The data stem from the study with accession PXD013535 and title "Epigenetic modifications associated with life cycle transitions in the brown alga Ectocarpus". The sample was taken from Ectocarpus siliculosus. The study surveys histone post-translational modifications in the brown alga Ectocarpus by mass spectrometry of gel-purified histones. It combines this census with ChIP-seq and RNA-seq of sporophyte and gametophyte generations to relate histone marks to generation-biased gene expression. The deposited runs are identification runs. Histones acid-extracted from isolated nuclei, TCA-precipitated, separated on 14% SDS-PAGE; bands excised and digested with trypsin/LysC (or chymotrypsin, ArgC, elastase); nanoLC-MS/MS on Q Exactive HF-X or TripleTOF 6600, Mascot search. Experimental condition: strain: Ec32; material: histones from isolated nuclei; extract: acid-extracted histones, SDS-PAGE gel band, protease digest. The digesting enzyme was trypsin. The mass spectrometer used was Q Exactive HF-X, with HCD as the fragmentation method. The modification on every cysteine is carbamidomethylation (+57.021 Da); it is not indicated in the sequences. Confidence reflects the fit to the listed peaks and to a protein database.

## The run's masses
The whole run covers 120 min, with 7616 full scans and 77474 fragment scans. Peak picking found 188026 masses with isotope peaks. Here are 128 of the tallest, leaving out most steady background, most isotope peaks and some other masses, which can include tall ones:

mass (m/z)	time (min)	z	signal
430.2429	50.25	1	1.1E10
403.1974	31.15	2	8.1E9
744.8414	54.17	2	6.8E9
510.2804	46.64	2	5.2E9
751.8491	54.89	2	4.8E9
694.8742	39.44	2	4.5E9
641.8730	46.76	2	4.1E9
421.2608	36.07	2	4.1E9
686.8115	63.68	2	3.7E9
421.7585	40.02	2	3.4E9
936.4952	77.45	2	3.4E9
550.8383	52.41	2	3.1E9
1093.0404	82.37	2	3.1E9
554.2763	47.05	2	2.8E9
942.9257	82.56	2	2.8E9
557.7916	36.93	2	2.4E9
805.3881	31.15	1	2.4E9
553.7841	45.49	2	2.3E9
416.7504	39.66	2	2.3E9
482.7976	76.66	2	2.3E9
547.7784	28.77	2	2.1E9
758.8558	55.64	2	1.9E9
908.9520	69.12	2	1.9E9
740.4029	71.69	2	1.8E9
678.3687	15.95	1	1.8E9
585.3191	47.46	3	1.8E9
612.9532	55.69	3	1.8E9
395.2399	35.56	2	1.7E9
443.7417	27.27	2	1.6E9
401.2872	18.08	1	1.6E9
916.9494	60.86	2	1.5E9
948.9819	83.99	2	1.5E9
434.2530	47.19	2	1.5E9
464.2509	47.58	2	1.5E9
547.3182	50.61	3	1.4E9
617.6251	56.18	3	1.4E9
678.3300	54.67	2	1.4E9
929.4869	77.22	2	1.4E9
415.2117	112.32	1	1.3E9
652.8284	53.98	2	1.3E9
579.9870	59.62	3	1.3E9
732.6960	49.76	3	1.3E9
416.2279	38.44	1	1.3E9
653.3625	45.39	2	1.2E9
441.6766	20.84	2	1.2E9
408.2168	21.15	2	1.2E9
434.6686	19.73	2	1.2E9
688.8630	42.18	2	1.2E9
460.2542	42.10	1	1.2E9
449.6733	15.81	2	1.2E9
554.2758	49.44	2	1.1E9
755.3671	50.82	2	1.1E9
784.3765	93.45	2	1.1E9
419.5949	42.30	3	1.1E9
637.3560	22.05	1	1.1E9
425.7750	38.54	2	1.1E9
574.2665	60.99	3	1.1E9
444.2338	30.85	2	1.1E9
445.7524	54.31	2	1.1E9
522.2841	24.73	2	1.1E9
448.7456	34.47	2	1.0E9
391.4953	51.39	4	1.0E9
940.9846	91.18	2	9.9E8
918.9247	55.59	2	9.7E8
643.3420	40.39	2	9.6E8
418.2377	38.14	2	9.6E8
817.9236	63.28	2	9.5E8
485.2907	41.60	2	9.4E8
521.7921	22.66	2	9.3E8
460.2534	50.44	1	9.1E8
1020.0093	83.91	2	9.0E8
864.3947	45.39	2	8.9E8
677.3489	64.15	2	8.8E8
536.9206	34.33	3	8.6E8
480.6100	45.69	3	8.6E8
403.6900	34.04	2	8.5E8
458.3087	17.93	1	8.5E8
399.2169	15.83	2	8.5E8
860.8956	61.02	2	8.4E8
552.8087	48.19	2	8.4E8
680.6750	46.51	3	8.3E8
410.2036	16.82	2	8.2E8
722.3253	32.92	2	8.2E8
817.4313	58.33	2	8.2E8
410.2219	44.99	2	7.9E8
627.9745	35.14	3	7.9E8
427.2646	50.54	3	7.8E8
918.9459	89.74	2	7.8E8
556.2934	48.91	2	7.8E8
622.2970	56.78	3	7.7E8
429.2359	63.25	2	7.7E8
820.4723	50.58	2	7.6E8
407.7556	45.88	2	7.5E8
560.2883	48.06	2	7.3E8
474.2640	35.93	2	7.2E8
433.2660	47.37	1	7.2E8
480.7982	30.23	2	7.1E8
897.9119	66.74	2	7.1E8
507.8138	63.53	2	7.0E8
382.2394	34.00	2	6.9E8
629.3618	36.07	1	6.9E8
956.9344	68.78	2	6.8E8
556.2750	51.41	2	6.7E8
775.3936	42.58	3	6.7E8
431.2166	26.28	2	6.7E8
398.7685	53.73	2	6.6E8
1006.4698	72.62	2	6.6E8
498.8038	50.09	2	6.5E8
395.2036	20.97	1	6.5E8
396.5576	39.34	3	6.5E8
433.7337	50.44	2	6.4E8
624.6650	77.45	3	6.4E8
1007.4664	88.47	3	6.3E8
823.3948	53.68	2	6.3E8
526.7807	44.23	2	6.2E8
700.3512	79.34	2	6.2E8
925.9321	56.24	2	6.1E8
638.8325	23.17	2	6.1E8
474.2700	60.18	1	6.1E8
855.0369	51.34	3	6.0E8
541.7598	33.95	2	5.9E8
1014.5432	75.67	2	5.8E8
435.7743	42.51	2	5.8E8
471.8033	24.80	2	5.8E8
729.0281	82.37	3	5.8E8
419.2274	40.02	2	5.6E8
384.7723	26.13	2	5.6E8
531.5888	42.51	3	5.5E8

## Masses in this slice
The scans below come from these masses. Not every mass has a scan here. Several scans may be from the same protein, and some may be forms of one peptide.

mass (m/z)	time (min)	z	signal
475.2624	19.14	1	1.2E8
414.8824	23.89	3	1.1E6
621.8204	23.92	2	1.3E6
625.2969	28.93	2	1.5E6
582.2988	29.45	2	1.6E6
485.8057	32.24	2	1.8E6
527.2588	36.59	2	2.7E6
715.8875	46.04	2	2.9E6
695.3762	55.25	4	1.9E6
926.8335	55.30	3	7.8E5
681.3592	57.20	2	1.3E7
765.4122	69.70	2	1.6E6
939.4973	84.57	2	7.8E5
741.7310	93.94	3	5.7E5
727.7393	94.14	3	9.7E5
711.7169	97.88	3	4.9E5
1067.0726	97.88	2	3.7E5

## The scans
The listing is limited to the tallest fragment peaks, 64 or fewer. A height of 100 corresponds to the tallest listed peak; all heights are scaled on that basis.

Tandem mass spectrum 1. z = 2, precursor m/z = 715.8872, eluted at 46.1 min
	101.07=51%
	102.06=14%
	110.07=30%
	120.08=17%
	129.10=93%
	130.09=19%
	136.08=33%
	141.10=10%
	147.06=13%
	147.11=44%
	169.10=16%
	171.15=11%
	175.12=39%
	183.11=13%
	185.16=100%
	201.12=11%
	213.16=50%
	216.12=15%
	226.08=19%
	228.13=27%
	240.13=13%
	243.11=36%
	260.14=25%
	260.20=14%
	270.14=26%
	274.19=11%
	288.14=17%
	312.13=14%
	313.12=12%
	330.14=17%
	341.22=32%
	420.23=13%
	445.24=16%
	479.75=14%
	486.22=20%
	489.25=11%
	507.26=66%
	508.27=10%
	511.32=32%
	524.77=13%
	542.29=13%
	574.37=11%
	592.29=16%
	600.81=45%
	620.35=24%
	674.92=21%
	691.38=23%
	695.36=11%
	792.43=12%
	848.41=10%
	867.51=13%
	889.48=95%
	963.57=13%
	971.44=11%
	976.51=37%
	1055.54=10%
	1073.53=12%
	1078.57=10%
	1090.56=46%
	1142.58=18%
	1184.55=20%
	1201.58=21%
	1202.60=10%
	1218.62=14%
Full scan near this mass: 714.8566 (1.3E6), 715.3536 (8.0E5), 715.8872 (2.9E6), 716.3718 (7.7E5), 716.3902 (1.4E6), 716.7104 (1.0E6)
Proposed peptide: IVQNSPTAISCLK (confidence 99%)
Source protein: Naphthoate synthase, partial (Esi_0109_0084, D7FHN2)
Ions assigned: Imm-Q = 101.07 | y_1-H2O = 129.10 | y_1-NH3 = 130.09 | y_1 = 147.11 | int IS-H2O = 183.11 | a_2 = 185.16 | int IS = 201.12 | b_2 = 213.16 | int VQ = 228.13 | int QN = 243.11 | y_2 = 260.20 | int PTA = 270.14 | int QNS = 330.14 | b_3 = 341.22 | y_3 = 420.23 | y_8^2+ = 445.24 | y_9-H2O^2+ = 479.75 | y_4-H2O = 489.25 | y_4 = 507.26 | b_5 = 542.29 | y_11-H2O^2+ = 600.81 | y_5 = 620.35 | y_6 = 691.38 | y_7 = 792.43 | y_8 = 889.48 | y_9 = 976.51 | y_10-NH3 = 1073.53 | y_10 = 1090.56 | y_11-NH3 = 1201.58 | y_11 = 1218.62

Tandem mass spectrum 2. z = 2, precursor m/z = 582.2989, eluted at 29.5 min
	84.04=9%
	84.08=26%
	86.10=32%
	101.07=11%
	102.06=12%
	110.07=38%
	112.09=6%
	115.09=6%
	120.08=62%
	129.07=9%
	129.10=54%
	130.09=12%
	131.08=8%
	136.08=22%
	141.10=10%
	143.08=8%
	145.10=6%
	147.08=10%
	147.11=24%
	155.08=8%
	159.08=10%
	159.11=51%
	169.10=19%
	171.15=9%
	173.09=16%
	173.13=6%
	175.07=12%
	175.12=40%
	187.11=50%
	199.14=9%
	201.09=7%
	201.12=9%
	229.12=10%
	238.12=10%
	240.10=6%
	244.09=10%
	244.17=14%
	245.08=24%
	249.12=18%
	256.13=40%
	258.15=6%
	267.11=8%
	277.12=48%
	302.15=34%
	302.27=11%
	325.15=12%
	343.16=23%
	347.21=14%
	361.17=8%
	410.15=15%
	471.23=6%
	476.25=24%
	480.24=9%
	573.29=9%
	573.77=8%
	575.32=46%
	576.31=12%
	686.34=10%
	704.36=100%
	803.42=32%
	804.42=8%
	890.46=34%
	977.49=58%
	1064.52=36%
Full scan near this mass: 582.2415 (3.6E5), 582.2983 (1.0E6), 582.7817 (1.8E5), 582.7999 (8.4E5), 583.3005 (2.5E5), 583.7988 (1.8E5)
Proposed peptide: VSSSVEVETAR (confidence 99%)
Source protein: SMP-LTD domain-containing protein (Esi_0203_0053, D7FQL6)
Ions assigned: Imm-E-H2O = 84.04 | Imm-E = 102.06 | Imm-R-NH3 = 112.09 | int TA-CO = 145.10 | int SS-CO = 147.08 | int TA-H2O = 155.08 | a_2 = 159.11 | b_2-H2O = 169.10 | int TA = 173.09 | int SS = 175.07 | y_1 = 175.12 | b_2 = 187.11 | int VE-CO = 201.12 | int VE = 229.12 | b_3-H2O = 256.13 | b_4-H2O = 343.16 | y_3 = 347.21 | b_4 = 361.17 | y_4 = 476.25 | y_9-H2O^2+ = 480.24 | y_5 = 575.32 | y_6-H2O = 686.34 | y_6 = 704.36 | y_7 = 803.42 | y_8 = 890.46 | y_9 = 977.49 | y_10 = 1064.52

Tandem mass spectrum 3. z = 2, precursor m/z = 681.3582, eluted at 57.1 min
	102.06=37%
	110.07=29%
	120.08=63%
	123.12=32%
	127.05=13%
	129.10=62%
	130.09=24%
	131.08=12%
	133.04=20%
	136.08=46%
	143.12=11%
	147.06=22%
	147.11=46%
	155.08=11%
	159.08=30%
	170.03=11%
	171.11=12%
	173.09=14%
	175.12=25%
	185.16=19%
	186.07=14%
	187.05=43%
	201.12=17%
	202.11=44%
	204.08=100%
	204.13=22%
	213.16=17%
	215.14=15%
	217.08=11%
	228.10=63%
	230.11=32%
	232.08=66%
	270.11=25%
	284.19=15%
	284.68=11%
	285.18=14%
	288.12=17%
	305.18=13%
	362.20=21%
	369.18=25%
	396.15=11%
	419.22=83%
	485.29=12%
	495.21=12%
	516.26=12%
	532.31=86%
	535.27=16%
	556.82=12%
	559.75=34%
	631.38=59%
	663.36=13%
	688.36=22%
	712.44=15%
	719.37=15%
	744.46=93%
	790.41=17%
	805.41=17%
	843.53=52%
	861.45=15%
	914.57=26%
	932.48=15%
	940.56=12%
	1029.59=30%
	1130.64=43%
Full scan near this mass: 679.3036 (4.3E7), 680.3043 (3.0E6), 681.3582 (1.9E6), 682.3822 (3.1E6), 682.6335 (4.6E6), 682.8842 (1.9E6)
Proposed peptide: no confident match

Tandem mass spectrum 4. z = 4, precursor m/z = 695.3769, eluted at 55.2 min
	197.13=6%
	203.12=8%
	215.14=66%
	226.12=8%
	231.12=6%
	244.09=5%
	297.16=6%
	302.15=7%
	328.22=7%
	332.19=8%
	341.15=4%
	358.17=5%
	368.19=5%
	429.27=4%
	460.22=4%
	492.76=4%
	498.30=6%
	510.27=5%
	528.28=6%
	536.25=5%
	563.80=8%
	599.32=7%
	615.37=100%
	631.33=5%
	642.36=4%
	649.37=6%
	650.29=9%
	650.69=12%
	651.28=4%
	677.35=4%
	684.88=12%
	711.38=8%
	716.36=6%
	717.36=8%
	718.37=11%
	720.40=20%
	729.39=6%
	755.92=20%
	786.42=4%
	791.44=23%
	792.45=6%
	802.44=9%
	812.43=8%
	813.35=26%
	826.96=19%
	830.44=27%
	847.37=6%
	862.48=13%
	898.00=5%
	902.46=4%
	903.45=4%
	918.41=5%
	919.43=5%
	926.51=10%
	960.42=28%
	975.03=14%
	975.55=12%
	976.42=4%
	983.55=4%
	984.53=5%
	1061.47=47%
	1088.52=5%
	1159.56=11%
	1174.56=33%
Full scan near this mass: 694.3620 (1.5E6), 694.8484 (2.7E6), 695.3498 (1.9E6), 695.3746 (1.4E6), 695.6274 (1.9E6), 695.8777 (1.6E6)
Proposed peptide: RELVSGSTPGAAAAAAASARPVGVALDGGAK (confidence 99%)
Source protein: PUB domain-containing protein (Esi_0245_0033, D7FT67)
Ions assigned: int PGA = 226.12 | int PGAA = 297.16 | y_4 = 332.19 | int PGAAA = 368.19 | b_10^2+ = 492.76 | b_4 = 498.30 | b_11^2+ = 528.28 | b_12^2+ = 563.80 | b_13^2+ = 599.32 | b_6 = 642.36 | y_14^2+ = 649.37 | y_15^2+ = 684.88 | b_7-H2O = 711.38 | y_16^2+ = 720.40 | b_7 = 729.39 | y_17^2+ = 755.92 | y_18^2+ = 791.44 | a_8 = 802.44 | b_8-H2O = 812.43 | y_19^2+ = 826.96 | b_8 = 830.44 | y_20^2+ = 862.48 | y_21^2+ = 898.00 | y_22^2+ = 926.51 | y_23^2+ = 975.03 | y_11 = 983.55
Probably mixed in: TIITFYNCTQK (2+, m/z 694.85): b_2 = 215.14 | b_3 = 328.22 | b_4 = 429.27 | y_4 = 536.25 | y_7 = 960.42 | y_8 = 1061.47 | y_9 = 1174.56

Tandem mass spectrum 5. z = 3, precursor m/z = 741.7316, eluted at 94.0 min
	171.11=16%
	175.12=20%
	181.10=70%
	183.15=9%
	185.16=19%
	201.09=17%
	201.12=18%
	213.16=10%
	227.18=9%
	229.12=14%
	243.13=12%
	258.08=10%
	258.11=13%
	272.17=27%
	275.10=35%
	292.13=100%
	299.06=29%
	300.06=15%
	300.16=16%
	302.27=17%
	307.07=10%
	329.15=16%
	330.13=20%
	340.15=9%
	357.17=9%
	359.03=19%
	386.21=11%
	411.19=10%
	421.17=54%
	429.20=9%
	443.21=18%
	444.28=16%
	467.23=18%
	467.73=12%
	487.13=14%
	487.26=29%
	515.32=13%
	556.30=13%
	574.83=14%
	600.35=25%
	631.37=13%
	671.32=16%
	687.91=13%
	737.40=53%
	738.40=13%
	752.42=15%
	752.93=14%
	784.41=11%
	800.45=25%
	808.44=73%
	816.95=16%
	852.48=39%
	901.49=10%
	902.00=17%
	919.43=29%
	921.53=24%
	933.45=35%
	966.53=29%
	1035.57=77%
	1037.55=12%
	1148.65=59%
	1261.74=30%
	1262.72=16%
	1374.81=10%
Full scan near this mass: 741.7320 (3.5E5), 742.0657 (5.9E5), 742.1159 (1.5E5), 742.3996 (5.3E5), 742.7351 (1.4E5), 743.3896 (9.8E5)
Proposed peptide: YQEVAEELLINIAHLTNPR (confidence 99%)
Source protein: Sphingomyelin phosphodiesterase 4 (Esi_0102_0019, D7FGU8)
Ions assigned: int VA = 171.11 | y_1 = 175.12 | int AE = 201.09 | int EV-CO = 201.12 | int LL = 227.18 | int EV = 229.12 | int EL = 243.13 | int QE = 258.11 | y_2 = 272.17 | b_2-NH3 = 275.10 | b_2 = 292.13 | int EVA = 300.16 | int QEV = 357.17 | y_3 = 386.21 | b_3 = 421.17 | int EVAE = 429.20 | int AEEL = 443.21 | y_4 = 487.26 | y_10^2+ = 574.83 | y_5 = 600.35 | y_11^2+ = 631.37 | y_12^2+ = 687.91 | y_6 = 737.40 | y_7 = 808.44 | y_14^2+ = 816.95 | y_15^2+ = 852.48 | y_16^2+ = 902.00 | y_8 = 921.53 | y_17^2+ = 966.53 | y_9 = 1035.57 | y_10 = 1148.65 | y_11 = 1261.74 | y_12 = 1374.81

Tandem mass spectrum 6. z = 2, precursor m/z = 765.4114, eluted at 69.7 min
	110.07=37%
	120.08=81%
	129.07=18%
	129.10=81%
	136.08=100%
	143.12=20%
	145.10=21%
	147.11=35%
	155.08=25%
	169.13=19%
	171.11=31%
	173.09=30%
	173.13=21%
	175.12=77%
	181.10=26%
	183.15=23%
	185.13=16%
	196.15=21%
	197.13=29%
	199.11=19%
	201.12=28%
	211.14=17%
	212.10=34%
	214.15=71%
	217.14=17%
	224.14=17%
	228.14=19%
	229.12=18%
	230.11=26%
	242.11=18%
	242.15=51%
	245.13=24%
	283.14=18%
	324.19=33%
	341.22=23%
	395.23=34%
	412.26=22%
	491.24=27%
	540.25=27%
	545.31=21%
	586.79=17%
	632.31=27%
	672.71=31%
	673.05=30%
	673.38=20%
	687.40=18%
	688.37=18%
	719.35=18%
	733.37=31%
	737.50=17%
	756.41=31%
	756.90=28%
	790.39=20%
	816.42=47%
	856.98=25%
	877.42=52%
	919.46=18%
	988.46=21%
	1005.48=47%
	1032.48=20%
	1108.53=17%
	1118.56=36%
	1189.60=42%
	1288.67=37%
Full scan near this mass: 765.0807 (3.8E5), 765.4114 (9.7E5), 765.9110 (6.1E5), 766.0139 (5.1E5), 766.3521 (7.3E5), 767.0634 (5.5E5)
Proposed peptide: QIVALQSAIDNMAR (confidence 99%)
Source protein: 4-hydroxy-tetrahydrodipicolinate reductase (DHDPR, D8LDG1)
Ions assigned: y_1 = 175.12 | a_2 = 214.15 | b_2-H2O = 224.14 | b_2 = 242.15 | b_3-NH3 = 324.19 | b_3 = 341.22 | b_4-NH3 = 395.23 | b_4 = 412.26 | y_4 = 491.24 | y_11-NH3^2+ = 586.79 | y_6 = 719.35 | p-H2O^2+ = 756.41 | p-NH3^2+ = 756.90 | y_7 = 790.39 | y_8 = 877.42 | y_9-NH3 = 988.46 | y_9 = 1005.48 | y_10 = 1118.56 | y_11 = 1189.60 | y_12 = 1288.67

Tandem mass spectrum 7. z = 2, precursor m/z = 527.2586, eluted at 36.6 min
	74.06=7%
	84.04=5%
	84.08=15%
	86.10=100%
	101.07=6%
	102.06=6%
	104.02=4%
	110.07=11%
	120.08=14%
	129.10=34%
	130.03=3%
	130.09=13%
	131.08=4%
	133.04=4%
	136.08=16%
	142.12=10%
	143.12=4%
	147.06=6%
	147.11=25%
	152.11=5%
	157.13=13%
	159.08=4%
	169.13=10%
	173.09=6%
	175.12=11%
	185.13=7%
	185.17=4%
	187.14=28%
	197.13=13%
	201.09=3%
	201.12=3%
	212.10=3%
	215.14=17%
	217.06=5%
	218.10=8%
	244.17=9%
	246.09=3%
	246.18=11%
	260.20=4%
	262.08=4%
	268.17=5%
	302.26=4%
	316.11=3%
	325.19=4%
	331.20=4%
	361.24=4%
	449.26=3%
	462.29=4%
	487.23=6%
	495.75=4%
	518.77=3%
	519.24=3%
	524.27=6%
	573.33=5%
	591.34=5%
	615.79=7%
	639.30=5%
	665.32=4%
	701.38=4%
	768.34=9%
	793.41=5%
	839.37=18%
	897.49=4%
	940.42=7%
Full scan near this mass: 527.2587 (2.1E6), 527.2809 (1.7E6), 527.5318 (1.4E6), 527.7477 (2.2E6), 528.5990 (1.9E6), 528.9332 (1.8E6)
Proposed peptide: LTAEDYDVK (confidence 99%)
Source protein: 4-hydroxy-tetrahydrodipicolinate reductase (DHDPR, D8LDG1)
Ions assigned: Imm-T = 74.06 | Imm-E-H2O = 84.04 | Imm-K-NH3 = 84.08 | Imm-L/I = 86.10 | Imm-E = 102.06 | y_1-H2O = 129.10 | y_1-NH3 = 130.09 | Imm-Y = 136.08 | y_1 = 147.11 | int TA = 173.09 | a_2 = 187.14 | b_2-H2O = 197.13 | int AE = 201.09 | b_2 = 215.14 | y_2 = 246.18 | b_3-H2O = 268.17 | int AED = 316.11 | y_4 = 524.27 | y_5 = 639.30 | y_6 = 768.34 | y_8 = 940.42

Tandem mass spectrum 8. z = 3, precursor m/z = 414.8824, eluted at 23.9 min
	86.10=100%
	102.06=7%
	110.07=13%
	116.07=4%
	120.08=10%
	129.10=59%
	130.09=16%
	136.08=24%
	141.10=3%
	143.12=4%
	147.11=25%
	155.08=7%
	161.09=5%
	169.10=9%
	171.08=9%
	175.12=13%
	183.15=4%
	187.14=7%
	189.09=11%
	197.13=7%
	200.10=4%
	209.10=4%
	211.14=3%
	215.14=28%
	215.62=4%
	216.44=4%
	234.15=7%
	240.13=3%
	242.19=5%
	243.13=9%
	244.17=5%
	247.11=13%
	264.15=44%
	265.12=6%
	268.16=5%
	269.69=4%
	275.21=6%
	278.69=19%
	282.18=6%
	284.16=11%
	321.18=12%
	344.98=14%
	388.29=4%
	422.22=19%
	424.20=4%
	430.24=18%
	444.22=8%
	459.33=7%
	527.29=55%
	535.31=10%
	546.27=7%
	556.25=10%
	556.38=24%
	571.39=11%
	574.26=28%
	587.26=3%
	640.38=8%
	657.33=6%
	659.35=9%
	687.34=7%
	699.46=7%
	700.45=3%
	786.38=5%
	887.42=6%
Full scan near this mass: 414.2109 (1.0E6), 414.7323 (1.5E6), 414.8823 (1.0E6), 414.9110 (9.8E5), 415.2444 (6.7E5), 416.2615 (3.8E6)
Proposed peptide: LEITESHQSAK (confidence 99%)
Source protein: 4-hydroxy-tetrahydrodipicolinate reductase (DHDPR, D8LDG1)
Ions assigned: Imm-L/I = 86.10 | Imm-E = 102.06 | Imm-H = 110.07 | y_1-H2O = 129.10 | y_1-NH3 = 130.09 | y_1 = 147.11 | a_2 = 215.14 | b_2 = 243.13 | int HQSA = 424.20 | y_8^2+ = 444.22 | y_6 = 657.33 | y_7 = 786.38 | y_8 = 887.42

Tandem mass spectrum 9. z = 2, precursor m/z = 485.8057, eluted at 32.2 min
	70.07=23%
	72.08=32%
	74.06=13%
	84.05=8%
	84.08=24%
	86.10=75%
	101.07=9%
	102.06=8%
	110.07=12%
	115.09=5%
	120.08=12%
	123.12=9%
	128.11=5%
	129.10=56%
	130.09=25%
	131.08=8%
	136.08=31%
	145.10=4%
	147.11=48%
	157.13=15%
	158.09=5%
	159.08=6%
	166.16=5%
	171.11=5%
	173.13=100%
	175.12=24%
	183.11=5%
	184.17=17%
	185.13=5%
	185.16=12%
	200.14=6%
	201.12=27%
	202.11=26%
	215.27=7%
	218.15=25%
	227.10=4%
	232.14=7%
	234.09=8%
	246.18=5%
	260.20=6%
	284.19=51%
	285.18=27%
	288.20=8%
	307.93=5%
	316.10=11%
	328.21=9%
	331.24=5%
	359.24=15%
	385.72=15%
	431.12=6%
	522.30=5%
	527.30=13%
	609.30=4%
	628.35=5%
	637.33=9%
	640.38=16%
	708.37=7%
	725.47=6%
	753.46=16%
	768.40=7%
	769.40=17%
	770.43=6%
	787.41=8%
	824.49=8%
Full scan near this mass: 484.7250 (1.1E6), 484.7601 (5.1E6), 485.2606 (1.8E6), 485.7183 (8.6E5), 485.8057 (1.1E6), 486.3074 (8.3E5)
Proposed peptide: RLQELLAK (confidence 65%)
Source protein: PUB domain-containing protein (Esi_0245_0033, D7FT67), if the peptide is right
Ions assigned: Imm-E-H2O = 84.05 | Imm-K-NH3 = 84.08 | Imm-L/I = 86.10 | Imm-Q = 101.07 | Imm-E = 102.06 | y_1-H2O = 129.10 | y_1-NH3 = 130.09 | y_1 = 147.11 | y_2-H2O = 200.14 | y_2-NH3 = 201.12 | y_2 = 218.15 | y_3 = 331.24 | b_4 = 527.30 | b_5 = 640.38 | a_6 = 725.47 | b_6 = 753.46 | b_7 = 824.49

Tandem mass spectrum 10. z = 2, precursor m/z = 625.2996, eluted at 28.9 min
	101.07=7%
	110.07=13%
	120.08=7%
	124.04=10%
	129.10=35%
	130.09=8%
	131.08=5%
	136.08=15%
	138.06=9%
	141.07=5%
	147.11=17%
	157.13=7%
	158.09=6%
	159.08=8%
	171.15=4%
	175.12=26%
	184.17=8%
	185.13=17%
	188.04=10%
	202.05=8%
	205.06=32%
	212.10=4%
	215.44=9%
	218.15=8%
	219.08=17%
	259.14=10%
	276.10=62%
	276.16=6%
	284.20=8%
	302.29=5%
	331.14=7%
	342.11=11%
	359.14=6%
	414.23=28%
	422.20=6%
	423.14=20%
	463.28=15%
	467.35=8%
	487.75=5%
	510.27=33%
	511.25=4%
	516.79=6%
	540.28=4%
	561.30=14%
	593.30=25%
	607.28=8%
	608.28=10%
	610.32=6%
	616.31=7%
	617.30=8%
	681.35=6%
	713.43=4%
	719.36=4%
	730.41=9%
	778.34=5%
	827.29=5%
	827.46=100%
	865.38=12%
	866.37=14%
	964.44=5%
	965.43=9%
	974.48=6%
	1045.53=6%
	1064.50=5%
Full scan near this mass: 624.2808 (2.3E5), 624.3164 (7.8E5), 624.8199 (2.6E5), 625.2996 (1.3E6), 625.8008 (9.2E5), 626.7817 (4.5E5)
Proposed peptide: GM(ox)AM(ox)PPSAASVAK (confidence 99%)
Source protein: 4-hydroxy-tetrahydrodipicolinate reductase (DHDPR, D8LDG1)
Ions assigned: y_1-H2O = 129.10 | y_1-NH3 = 130.09 | b_2-CH4SO = 141.07 | y_1 = 147.11 | b_2 = 205.06 | b_3-CH4SO = 212.10 | y_2 = 218.15 | b_3 = 276.10 | b_4-CH4SO = 359.14 | y_9^2+ = 414.23 | b_4 = 423.14 | y_10^2+ = 487.75 | int PPSAAS = 511.25 | p-CH4SO^2+ = 593.30 | y_8 = 730.41 | y_9 = 827.46 | y_11 = 1045.53

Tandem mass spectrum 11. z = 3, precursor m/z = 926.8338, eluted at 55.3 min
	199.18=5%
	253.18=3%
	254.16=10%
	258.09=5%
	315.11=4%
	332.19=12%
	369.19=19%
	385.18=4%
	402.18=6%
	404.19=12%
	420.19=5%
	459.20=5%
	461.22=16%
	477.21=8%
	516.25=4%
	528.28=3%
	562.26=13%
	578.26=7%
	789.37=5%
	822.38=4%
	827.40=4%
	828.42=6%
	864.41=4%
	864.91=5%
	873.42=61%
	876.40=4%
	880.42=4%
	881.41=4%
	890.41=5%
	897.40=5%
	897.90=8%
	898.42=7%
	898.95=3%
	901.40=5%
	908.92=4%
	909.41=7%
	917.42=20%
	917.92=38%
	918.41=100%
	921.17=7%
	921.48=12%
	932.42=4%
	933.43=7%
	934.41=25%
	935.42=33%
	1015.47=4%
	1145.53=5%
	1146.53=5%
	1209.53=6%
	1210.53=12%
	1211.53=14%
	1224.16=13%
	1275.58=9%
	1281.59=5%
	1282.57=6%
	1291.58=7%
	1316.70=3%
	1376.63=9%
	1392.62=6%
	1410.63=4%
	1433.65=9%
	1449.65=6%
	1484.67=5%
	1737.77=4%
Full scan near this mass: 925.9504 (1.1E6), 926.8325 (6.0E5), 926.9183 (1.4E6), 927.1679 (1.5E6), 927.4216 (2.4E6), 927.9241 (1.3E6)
Proposed peptide: RELVSGSTPGAAAAAAASARPVGVALDGGAK (confidence 60%)
Source protein: PUB domain-containing protein (Esi_0245_0033, D7FT67), if the peptide is right
Ions assigned: y_4 = 332.19 | b_11^2+ = 528.28 | p-NH3^3+ = 921.17 | b_27^2+ = 1224.16 | b_30^2+ = 1316.70

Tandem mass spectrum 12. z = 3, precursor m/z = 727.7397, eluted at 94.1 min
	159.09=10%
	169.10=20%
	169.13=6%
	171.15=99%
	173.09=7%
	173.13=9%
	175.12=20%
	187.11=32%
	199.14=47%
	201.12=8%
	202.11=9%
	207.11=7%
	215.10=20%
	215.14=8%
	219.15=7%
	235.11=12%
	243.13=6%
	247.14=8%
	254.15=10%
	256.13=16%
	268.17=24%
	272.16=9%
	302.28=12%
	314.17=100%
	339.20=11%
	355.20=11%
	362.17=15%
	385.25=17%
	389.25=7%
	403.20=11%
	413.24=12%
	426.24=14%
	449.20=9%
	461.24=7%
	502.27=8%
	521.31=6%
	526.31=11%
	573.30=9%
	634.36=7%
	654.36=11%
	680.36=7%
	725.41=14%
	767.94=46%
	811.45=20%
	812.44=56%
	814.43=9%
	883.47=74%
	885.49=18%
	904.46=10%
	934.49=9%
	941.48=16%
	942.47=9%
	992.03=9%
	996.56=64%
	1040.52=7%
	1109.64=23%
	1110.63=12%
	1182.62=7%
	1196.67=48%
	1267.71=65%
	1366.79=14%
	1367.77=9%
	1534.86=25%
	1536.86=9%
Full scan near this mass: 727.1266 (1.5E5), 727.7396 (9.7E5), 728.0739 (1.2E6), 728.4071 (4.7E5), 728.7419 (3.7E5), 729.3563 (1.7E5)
Proposed peptide: VVDVFSPAVASLLASAQHTLR (confidence 99%)
Source protein: Sphingomyelin phosphodiesterase 4 (Esi_0102_0019, D7FGU8)
Ions assigned: int PA = 169.10 | a_2 = 171.15 | int SL-CO = 173.13 | y_1 = 175.12 | int VD-CO = 187.11 | b_2 = 199.14 | int SL = 201.12 | int FS-CO = 207.11 | int VD = 215.10 | int TL = 215.14 | int VF-CO = 219.15 | int FS = 235.11 | int VF = 247.14 | int ASL-H2O = 254.15 | int SPA = 256.13 | int PAV = 268.17 | int ASL = 272.16 | b_3 = 314.17 | int PAVA = 339.20 | int SPAV = 355.20 | int DVF = 362.17 | a_4 = 385.25 | y_3 = 389.25 | int FSPA = 403.20 | b_4 = 413.24 | int DVFS = 449.20 | int VDVF = 461.24 | y_4 = 526.31 | y_12^2+ = 634.36 | y_5 = 654.36 | y_6 = 725.41 | y_15^2+ = 767.94 | y_16^2+ = 811.45 | y_7 = 812.44 | y_8 = 883.47 | y_19^2+ = 992.03 | y_9 = 996.56 | y_10 = 1109.64 | y_11 = 1196.67 | y_12 = 1267.71 | y_13 = 1366.79 | y_15 = 1534.86

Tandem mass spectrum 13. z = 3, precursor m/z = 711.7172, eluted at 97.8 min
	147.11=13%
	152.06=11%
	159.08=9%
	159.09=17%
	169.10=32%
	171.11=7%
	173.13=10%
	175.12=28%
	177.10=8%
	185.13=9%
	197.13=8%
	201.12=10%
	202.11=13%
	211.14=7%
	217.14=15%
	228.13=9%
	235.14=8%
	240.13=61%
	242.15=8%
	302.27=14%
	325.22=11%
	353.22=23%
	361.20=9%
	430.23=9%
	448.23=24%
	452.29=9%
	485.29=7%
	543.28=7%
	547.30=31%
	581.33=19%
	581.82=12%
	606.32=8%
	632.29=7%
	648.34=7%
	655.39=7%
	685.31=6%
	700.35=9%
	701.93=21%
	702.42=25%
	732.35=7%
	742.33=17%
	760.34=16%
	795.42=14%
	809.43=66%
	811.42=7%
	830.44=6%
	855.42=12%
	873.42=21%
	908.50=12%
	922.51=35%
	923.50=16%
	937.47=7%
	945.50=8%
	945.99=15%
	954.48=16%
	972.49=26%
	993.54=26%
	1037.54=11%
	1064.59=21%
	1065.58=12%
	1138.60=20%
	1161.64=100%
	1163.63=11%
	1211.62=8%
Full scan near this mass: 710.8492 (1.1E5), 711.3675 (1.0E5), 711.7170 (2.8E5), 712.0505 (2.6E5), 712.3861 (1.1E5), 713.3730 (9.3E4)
Proposed peptide: AASSLSDAGLVPAALVYVSWR (confidence 99%)
Source protein: PUB domain-containing protein (Esi_0245_0033, D7FT67)
Ions assigned: int AS = 159.08 | Imm-W = 159.09 | int PA = 169.10 | int GL = 171.11 | int SL-CO = 173.13 | y_1 = 175.12 | int AL = 185.13 | int VP = 197.13 | int SL = 201.12 | int PAA = 240.13 | int AGL = 242.15 | int PAAL = 353.22 | y_2 = 361.20 | b_5 = 430.23 | y_3 = 448.23 | int PAALV = 452.29 | y_4 = 547.30 | y_10^2+ = 581.33 | b_7 = 632.29 | b_8-H2O = 685.31 | a_9 = 732.35 | b_9-H2O = 742.33 | b_9 = 760.34 | y_6 = 809.43 | b_10-H2O = 855.42 | b_10 = 873.42 | y_7 = 922.51 | b_11-H2O = 954.48 | b_11 = 972.49 | y_8 = 993.54 | y_9 = 1064.59 | y_10 = 1161.64 | b_14 = 1211.62

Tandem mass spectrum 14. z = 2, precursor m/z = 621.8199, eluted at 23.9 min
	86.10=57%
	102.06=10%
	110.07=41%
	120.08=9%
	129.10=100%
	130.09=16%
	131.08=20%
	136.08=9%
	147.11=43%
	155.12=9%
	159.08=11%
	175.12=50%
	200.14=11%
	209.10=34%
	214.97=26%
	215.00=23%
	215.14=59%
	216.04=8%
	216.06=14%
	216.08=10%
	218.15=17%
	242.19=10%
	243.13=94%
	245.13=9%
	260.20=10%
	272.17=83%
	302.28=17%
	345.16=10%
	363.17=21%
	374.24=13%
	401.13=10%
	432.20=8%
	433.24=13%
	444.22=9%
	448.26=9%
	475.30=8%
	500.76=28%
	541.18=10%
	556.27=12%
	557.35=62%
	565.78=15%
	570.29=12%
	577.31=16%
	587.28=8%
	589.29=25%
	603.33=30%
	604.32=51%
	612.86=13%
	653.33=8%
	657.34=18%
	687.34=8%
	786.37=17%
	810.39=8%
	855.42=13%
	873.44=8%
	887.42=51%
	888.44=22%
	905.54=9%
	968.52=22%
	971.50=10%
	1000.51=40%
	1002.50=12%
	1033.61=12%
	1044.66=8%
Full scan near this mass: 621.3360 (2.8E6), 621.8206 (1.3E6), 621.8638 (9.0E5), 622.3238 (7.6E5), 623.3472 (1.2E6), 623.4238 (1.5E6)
The same neutral mass as scan 8, at another charge and at about the same time. Recurring here: scan 8's b_2, y_1, y_6, y_7, y_8 and y_8^2+.
Proposed peptide: LEITESHQSAK (confidence 99%)
Source protein: 4-hydroxy-tetrahydrodipicolinate reductase (DHDPR, D8LDG1)
Ions assigned: Imm-L/I = 86.10 | Imm-E = 102.06 | Imm-H = 110.07 | y_1-H2O = 129.10 | y_1-NH3 = 130.09 | y_1 = 147.11 | y_2-H2O = 200.14 | a_2 = 215.14 | y_2 = 218.15 | b_2 = 243.13 | y_4 = 433.24 | y_8^2+ = 444.22 | y_9^2+ = 500.76 | y_10-H2O^2+ = 556.27 | y_5 = 570.29 | y_6 = 657.34 | y_7 = 786.37 | b_7 = 810.39 | y_8 = 887.42 | y_9 = 1000.51

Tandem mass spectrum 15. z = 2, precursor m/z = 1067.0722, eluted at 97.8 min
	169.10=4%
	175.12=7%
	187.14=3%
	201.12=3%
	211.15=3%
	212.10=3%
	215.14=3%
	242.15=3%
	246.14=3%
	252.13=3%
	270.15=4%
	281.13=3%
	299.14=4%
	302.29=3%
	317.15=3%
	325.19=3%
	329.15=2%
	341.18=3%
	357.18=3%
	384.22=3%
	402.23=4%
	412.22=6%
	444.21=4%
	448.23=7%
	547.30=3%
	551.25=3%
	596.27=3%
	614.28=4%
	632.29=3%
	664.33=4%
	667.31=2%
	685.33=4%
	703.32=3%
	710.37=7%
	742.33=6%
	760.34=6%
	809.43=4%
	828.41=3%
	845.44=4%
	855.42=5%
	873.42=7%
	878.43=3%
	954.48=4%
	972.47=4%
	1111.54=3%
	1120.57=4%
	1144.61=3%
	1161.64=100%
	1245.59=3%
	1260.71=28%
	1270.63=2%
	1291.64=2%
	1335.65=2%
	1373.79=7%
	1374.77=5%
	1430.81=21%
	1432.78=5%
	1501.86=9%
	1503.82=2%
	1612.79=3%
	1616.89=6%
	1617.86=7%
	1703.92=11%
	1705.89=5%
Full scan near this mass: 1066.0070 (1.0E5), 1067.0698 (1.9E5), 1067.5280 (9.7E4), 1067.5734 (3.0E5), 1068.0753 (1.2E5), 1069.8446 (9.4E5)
The same neutral mass as scan 13, in a different charge state and at about the same time. Recurring here: that scan's b_7, b_9, b_10, y_1, y_3, y_4, y_6 and y_10.
Proposed peptide: AASSLSDAGLVPAALVYVSWR (confidence 99%)
Source protein: PUB domain-containing protein (Esi_0245_0033, D7FT67)
Ions assigned: int PA = 169.10 | y_1 = 175.12 | int SL = 201.12 | b_3-H2O = 212.10 | int AGL = 242.15 | b_4-H2O = 299.14 | b_4 = 317.15 | int DAGL = 357.18 | b_5-H2O = 412.22 | y_3 = 448.23 | y_4 = 547.30 | b_7-H2O = 614.28 | b_7 = 632.29 | b_8-H2O = 685.33 | b_8 = 703.32 | y_5 = 710.37 | b_9-H2O = 742.33 | b_9 = 760.34 | y_6 = 809.43 | a_10 = 845.44 | b_10-H2O = 855.42 | b_10 = 873.42 | b_11-H2O = 954.48 | y_10-NH3 = 1144.61 | y_10 = 1161.64 | y_11 = 1260.71 | y_12 = 1373.79 | y_13 = 1430.81 | y_14 = 1501.86 | y_15 = 1616.89 | y_16 = 1703.92

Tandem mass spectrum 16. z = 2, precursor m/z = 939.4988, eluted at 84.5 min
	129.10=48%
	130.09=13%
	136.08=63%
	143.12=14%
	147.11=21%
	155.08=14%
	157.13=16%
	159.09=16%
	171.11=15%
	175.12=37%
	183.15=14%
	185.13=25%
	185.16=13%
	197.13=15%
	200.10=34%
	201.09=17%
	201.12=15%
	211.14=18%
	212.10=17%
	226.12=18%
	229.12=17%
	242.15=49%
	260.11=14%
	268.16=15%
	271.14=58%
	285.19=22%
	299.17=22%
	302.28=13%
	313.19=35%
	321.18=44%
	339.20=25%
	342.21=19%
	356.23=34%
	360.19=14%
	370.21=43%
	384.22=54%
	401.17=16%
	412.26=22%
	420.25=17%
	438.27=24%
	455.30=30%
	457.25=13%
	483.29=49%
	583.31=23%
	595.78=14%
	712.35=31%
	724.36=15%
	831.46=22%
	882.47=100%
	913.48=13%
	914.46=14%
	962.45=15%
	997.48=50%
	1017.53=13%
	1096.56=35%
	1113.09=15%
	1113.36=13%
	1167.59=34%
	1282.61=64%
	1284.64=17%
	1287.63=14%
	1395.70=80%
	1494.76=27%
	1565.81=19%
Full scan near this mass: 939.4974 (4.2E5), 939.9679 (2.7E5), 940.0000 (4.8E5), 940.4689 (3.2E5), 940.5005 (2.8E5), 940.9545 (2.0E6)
Proposed peptide: LAGAAVLDAVDGIEYVSSK (confidence 99%)
Source protein: SMP-LTD domain-containing protein (Esi_0203_0053, D7FQL6)
Ions assigned: y_1-H2O = 129.10 | y_1-NH3 = 130.09 | Imm-Y = 136.08 | int AV-CO = 143.12 | y_1 = 147.11 | a_2 = 157.13 | int AV = 171.11 | b_2 = 185.13 | int AGA = 200.10 | int LD-CO = 201.12 | int LD = 229.12 | b_3 = 242.15 | int AGAA = 271.14 | a_4 = 285.19 | int GAAV = 299.17 | b_4 = 313.19 | y_3 = 321.18 | a_5 = 356.23 | b_5 = 384.22 | int DAVD = 401.17 | y_4 = 420.25 | a_6 = 455.30 | b_6 = 483.29 | y_5 = 583.31 | y_6 = 712.35 | y_9 = 997.48 | y_10 = 1096.56 | y_11 = 1167.59 | y_12 = 1282.61 | y_13 = 1395.70 | y_14 = 1494.76 | y_15 = 1565.81

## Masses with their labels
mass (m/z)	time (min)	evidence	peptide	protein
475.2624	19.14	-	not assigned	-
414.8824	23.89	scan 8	LEITESHQSAK	DHDPR
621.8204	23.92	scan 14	LEITESHQSAK	DHDPR
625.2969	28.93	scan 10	GM(ox)AM(ox)PPSAASVAK	DHDPR
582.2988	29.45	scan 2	VSSSVEVETAR	SMP-LTD domain-containing protein (D7FQL6)
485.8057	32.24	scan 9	RLQELLAK (uncertain)	PUB domain-containing protein (D7FT67), if the peptide is right
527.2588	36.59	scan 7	LTAEDYDVK	DHDPR
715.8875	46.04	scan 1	IVQNSPTAISCLK	Naphthoate synthase, partial (D7FHN2)
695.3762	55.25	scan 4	RELVSGSTPGAAAAAAASARPVGVALDGGAK	PUB domain-containing protein (D7FT67)
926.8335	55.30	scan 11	RELVSGSTPGAAAAAAASARPVGVALDGGAK (uncertain)	PUB domain-containing protein (D7FT67), if the peptide is right
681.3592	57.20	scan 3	not assigned	-
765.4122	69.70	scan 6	QIVALQSAIDNMAR	DHDPR
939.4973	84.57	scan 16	LAGAAVLDAVDGIEYVSSK	SMP-LTD domain-containing protein (D7FQL6)
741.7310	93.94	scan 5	YQEVAEELLINIAHLTNPR	Sphingomyelin phosphodiesterase 4 (D7FGU8)
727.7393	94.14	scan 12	VVDVFSPAVASLLASAQHTLR	Sphingomyelin phosphodiesterase 4 (D7FGU8)
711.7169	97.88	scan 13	AASSLSDAGLVPAALVYVSWR	PUB domain-containing protein (D7FT67)
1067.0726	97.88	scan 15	AASSLSDAGLVPAALVYVSWR	PUB domain-containing protein (D7FT67)

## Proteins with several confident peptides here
- Scans 2 and 16: 2 peptides of SMP-LTD domain-containing protein (Esi_0203_0053, D7FQL6). These scans cover residues 87-105 and 881-891 of its 1061 residues.
- Scans 4, 13 and 15: 2 peptides of PUB domain-containing protein (Esi_0245_0033, D7FT67). These scans cover residues 235-255 and 270-300 of its 341 residues. Scans 9 and 11 may belong here too.
- Scans 5 and 12: 2 peptides of Sphingomyelin phosphodiesterase 4 (Esi_0102_0019, D7FGU8). These scans cover residues 555-575 and 626-644 of its 884 residues.
- Scans 6, 7, 8, 10 and 14: 4 peptides of 4-hydroxy-tetrahydrodipicolinate reductase (DHDPR, D8LDG1). These scans cover residues 23-35, 187-200, 211-221 and 238-246 of its 333 residues.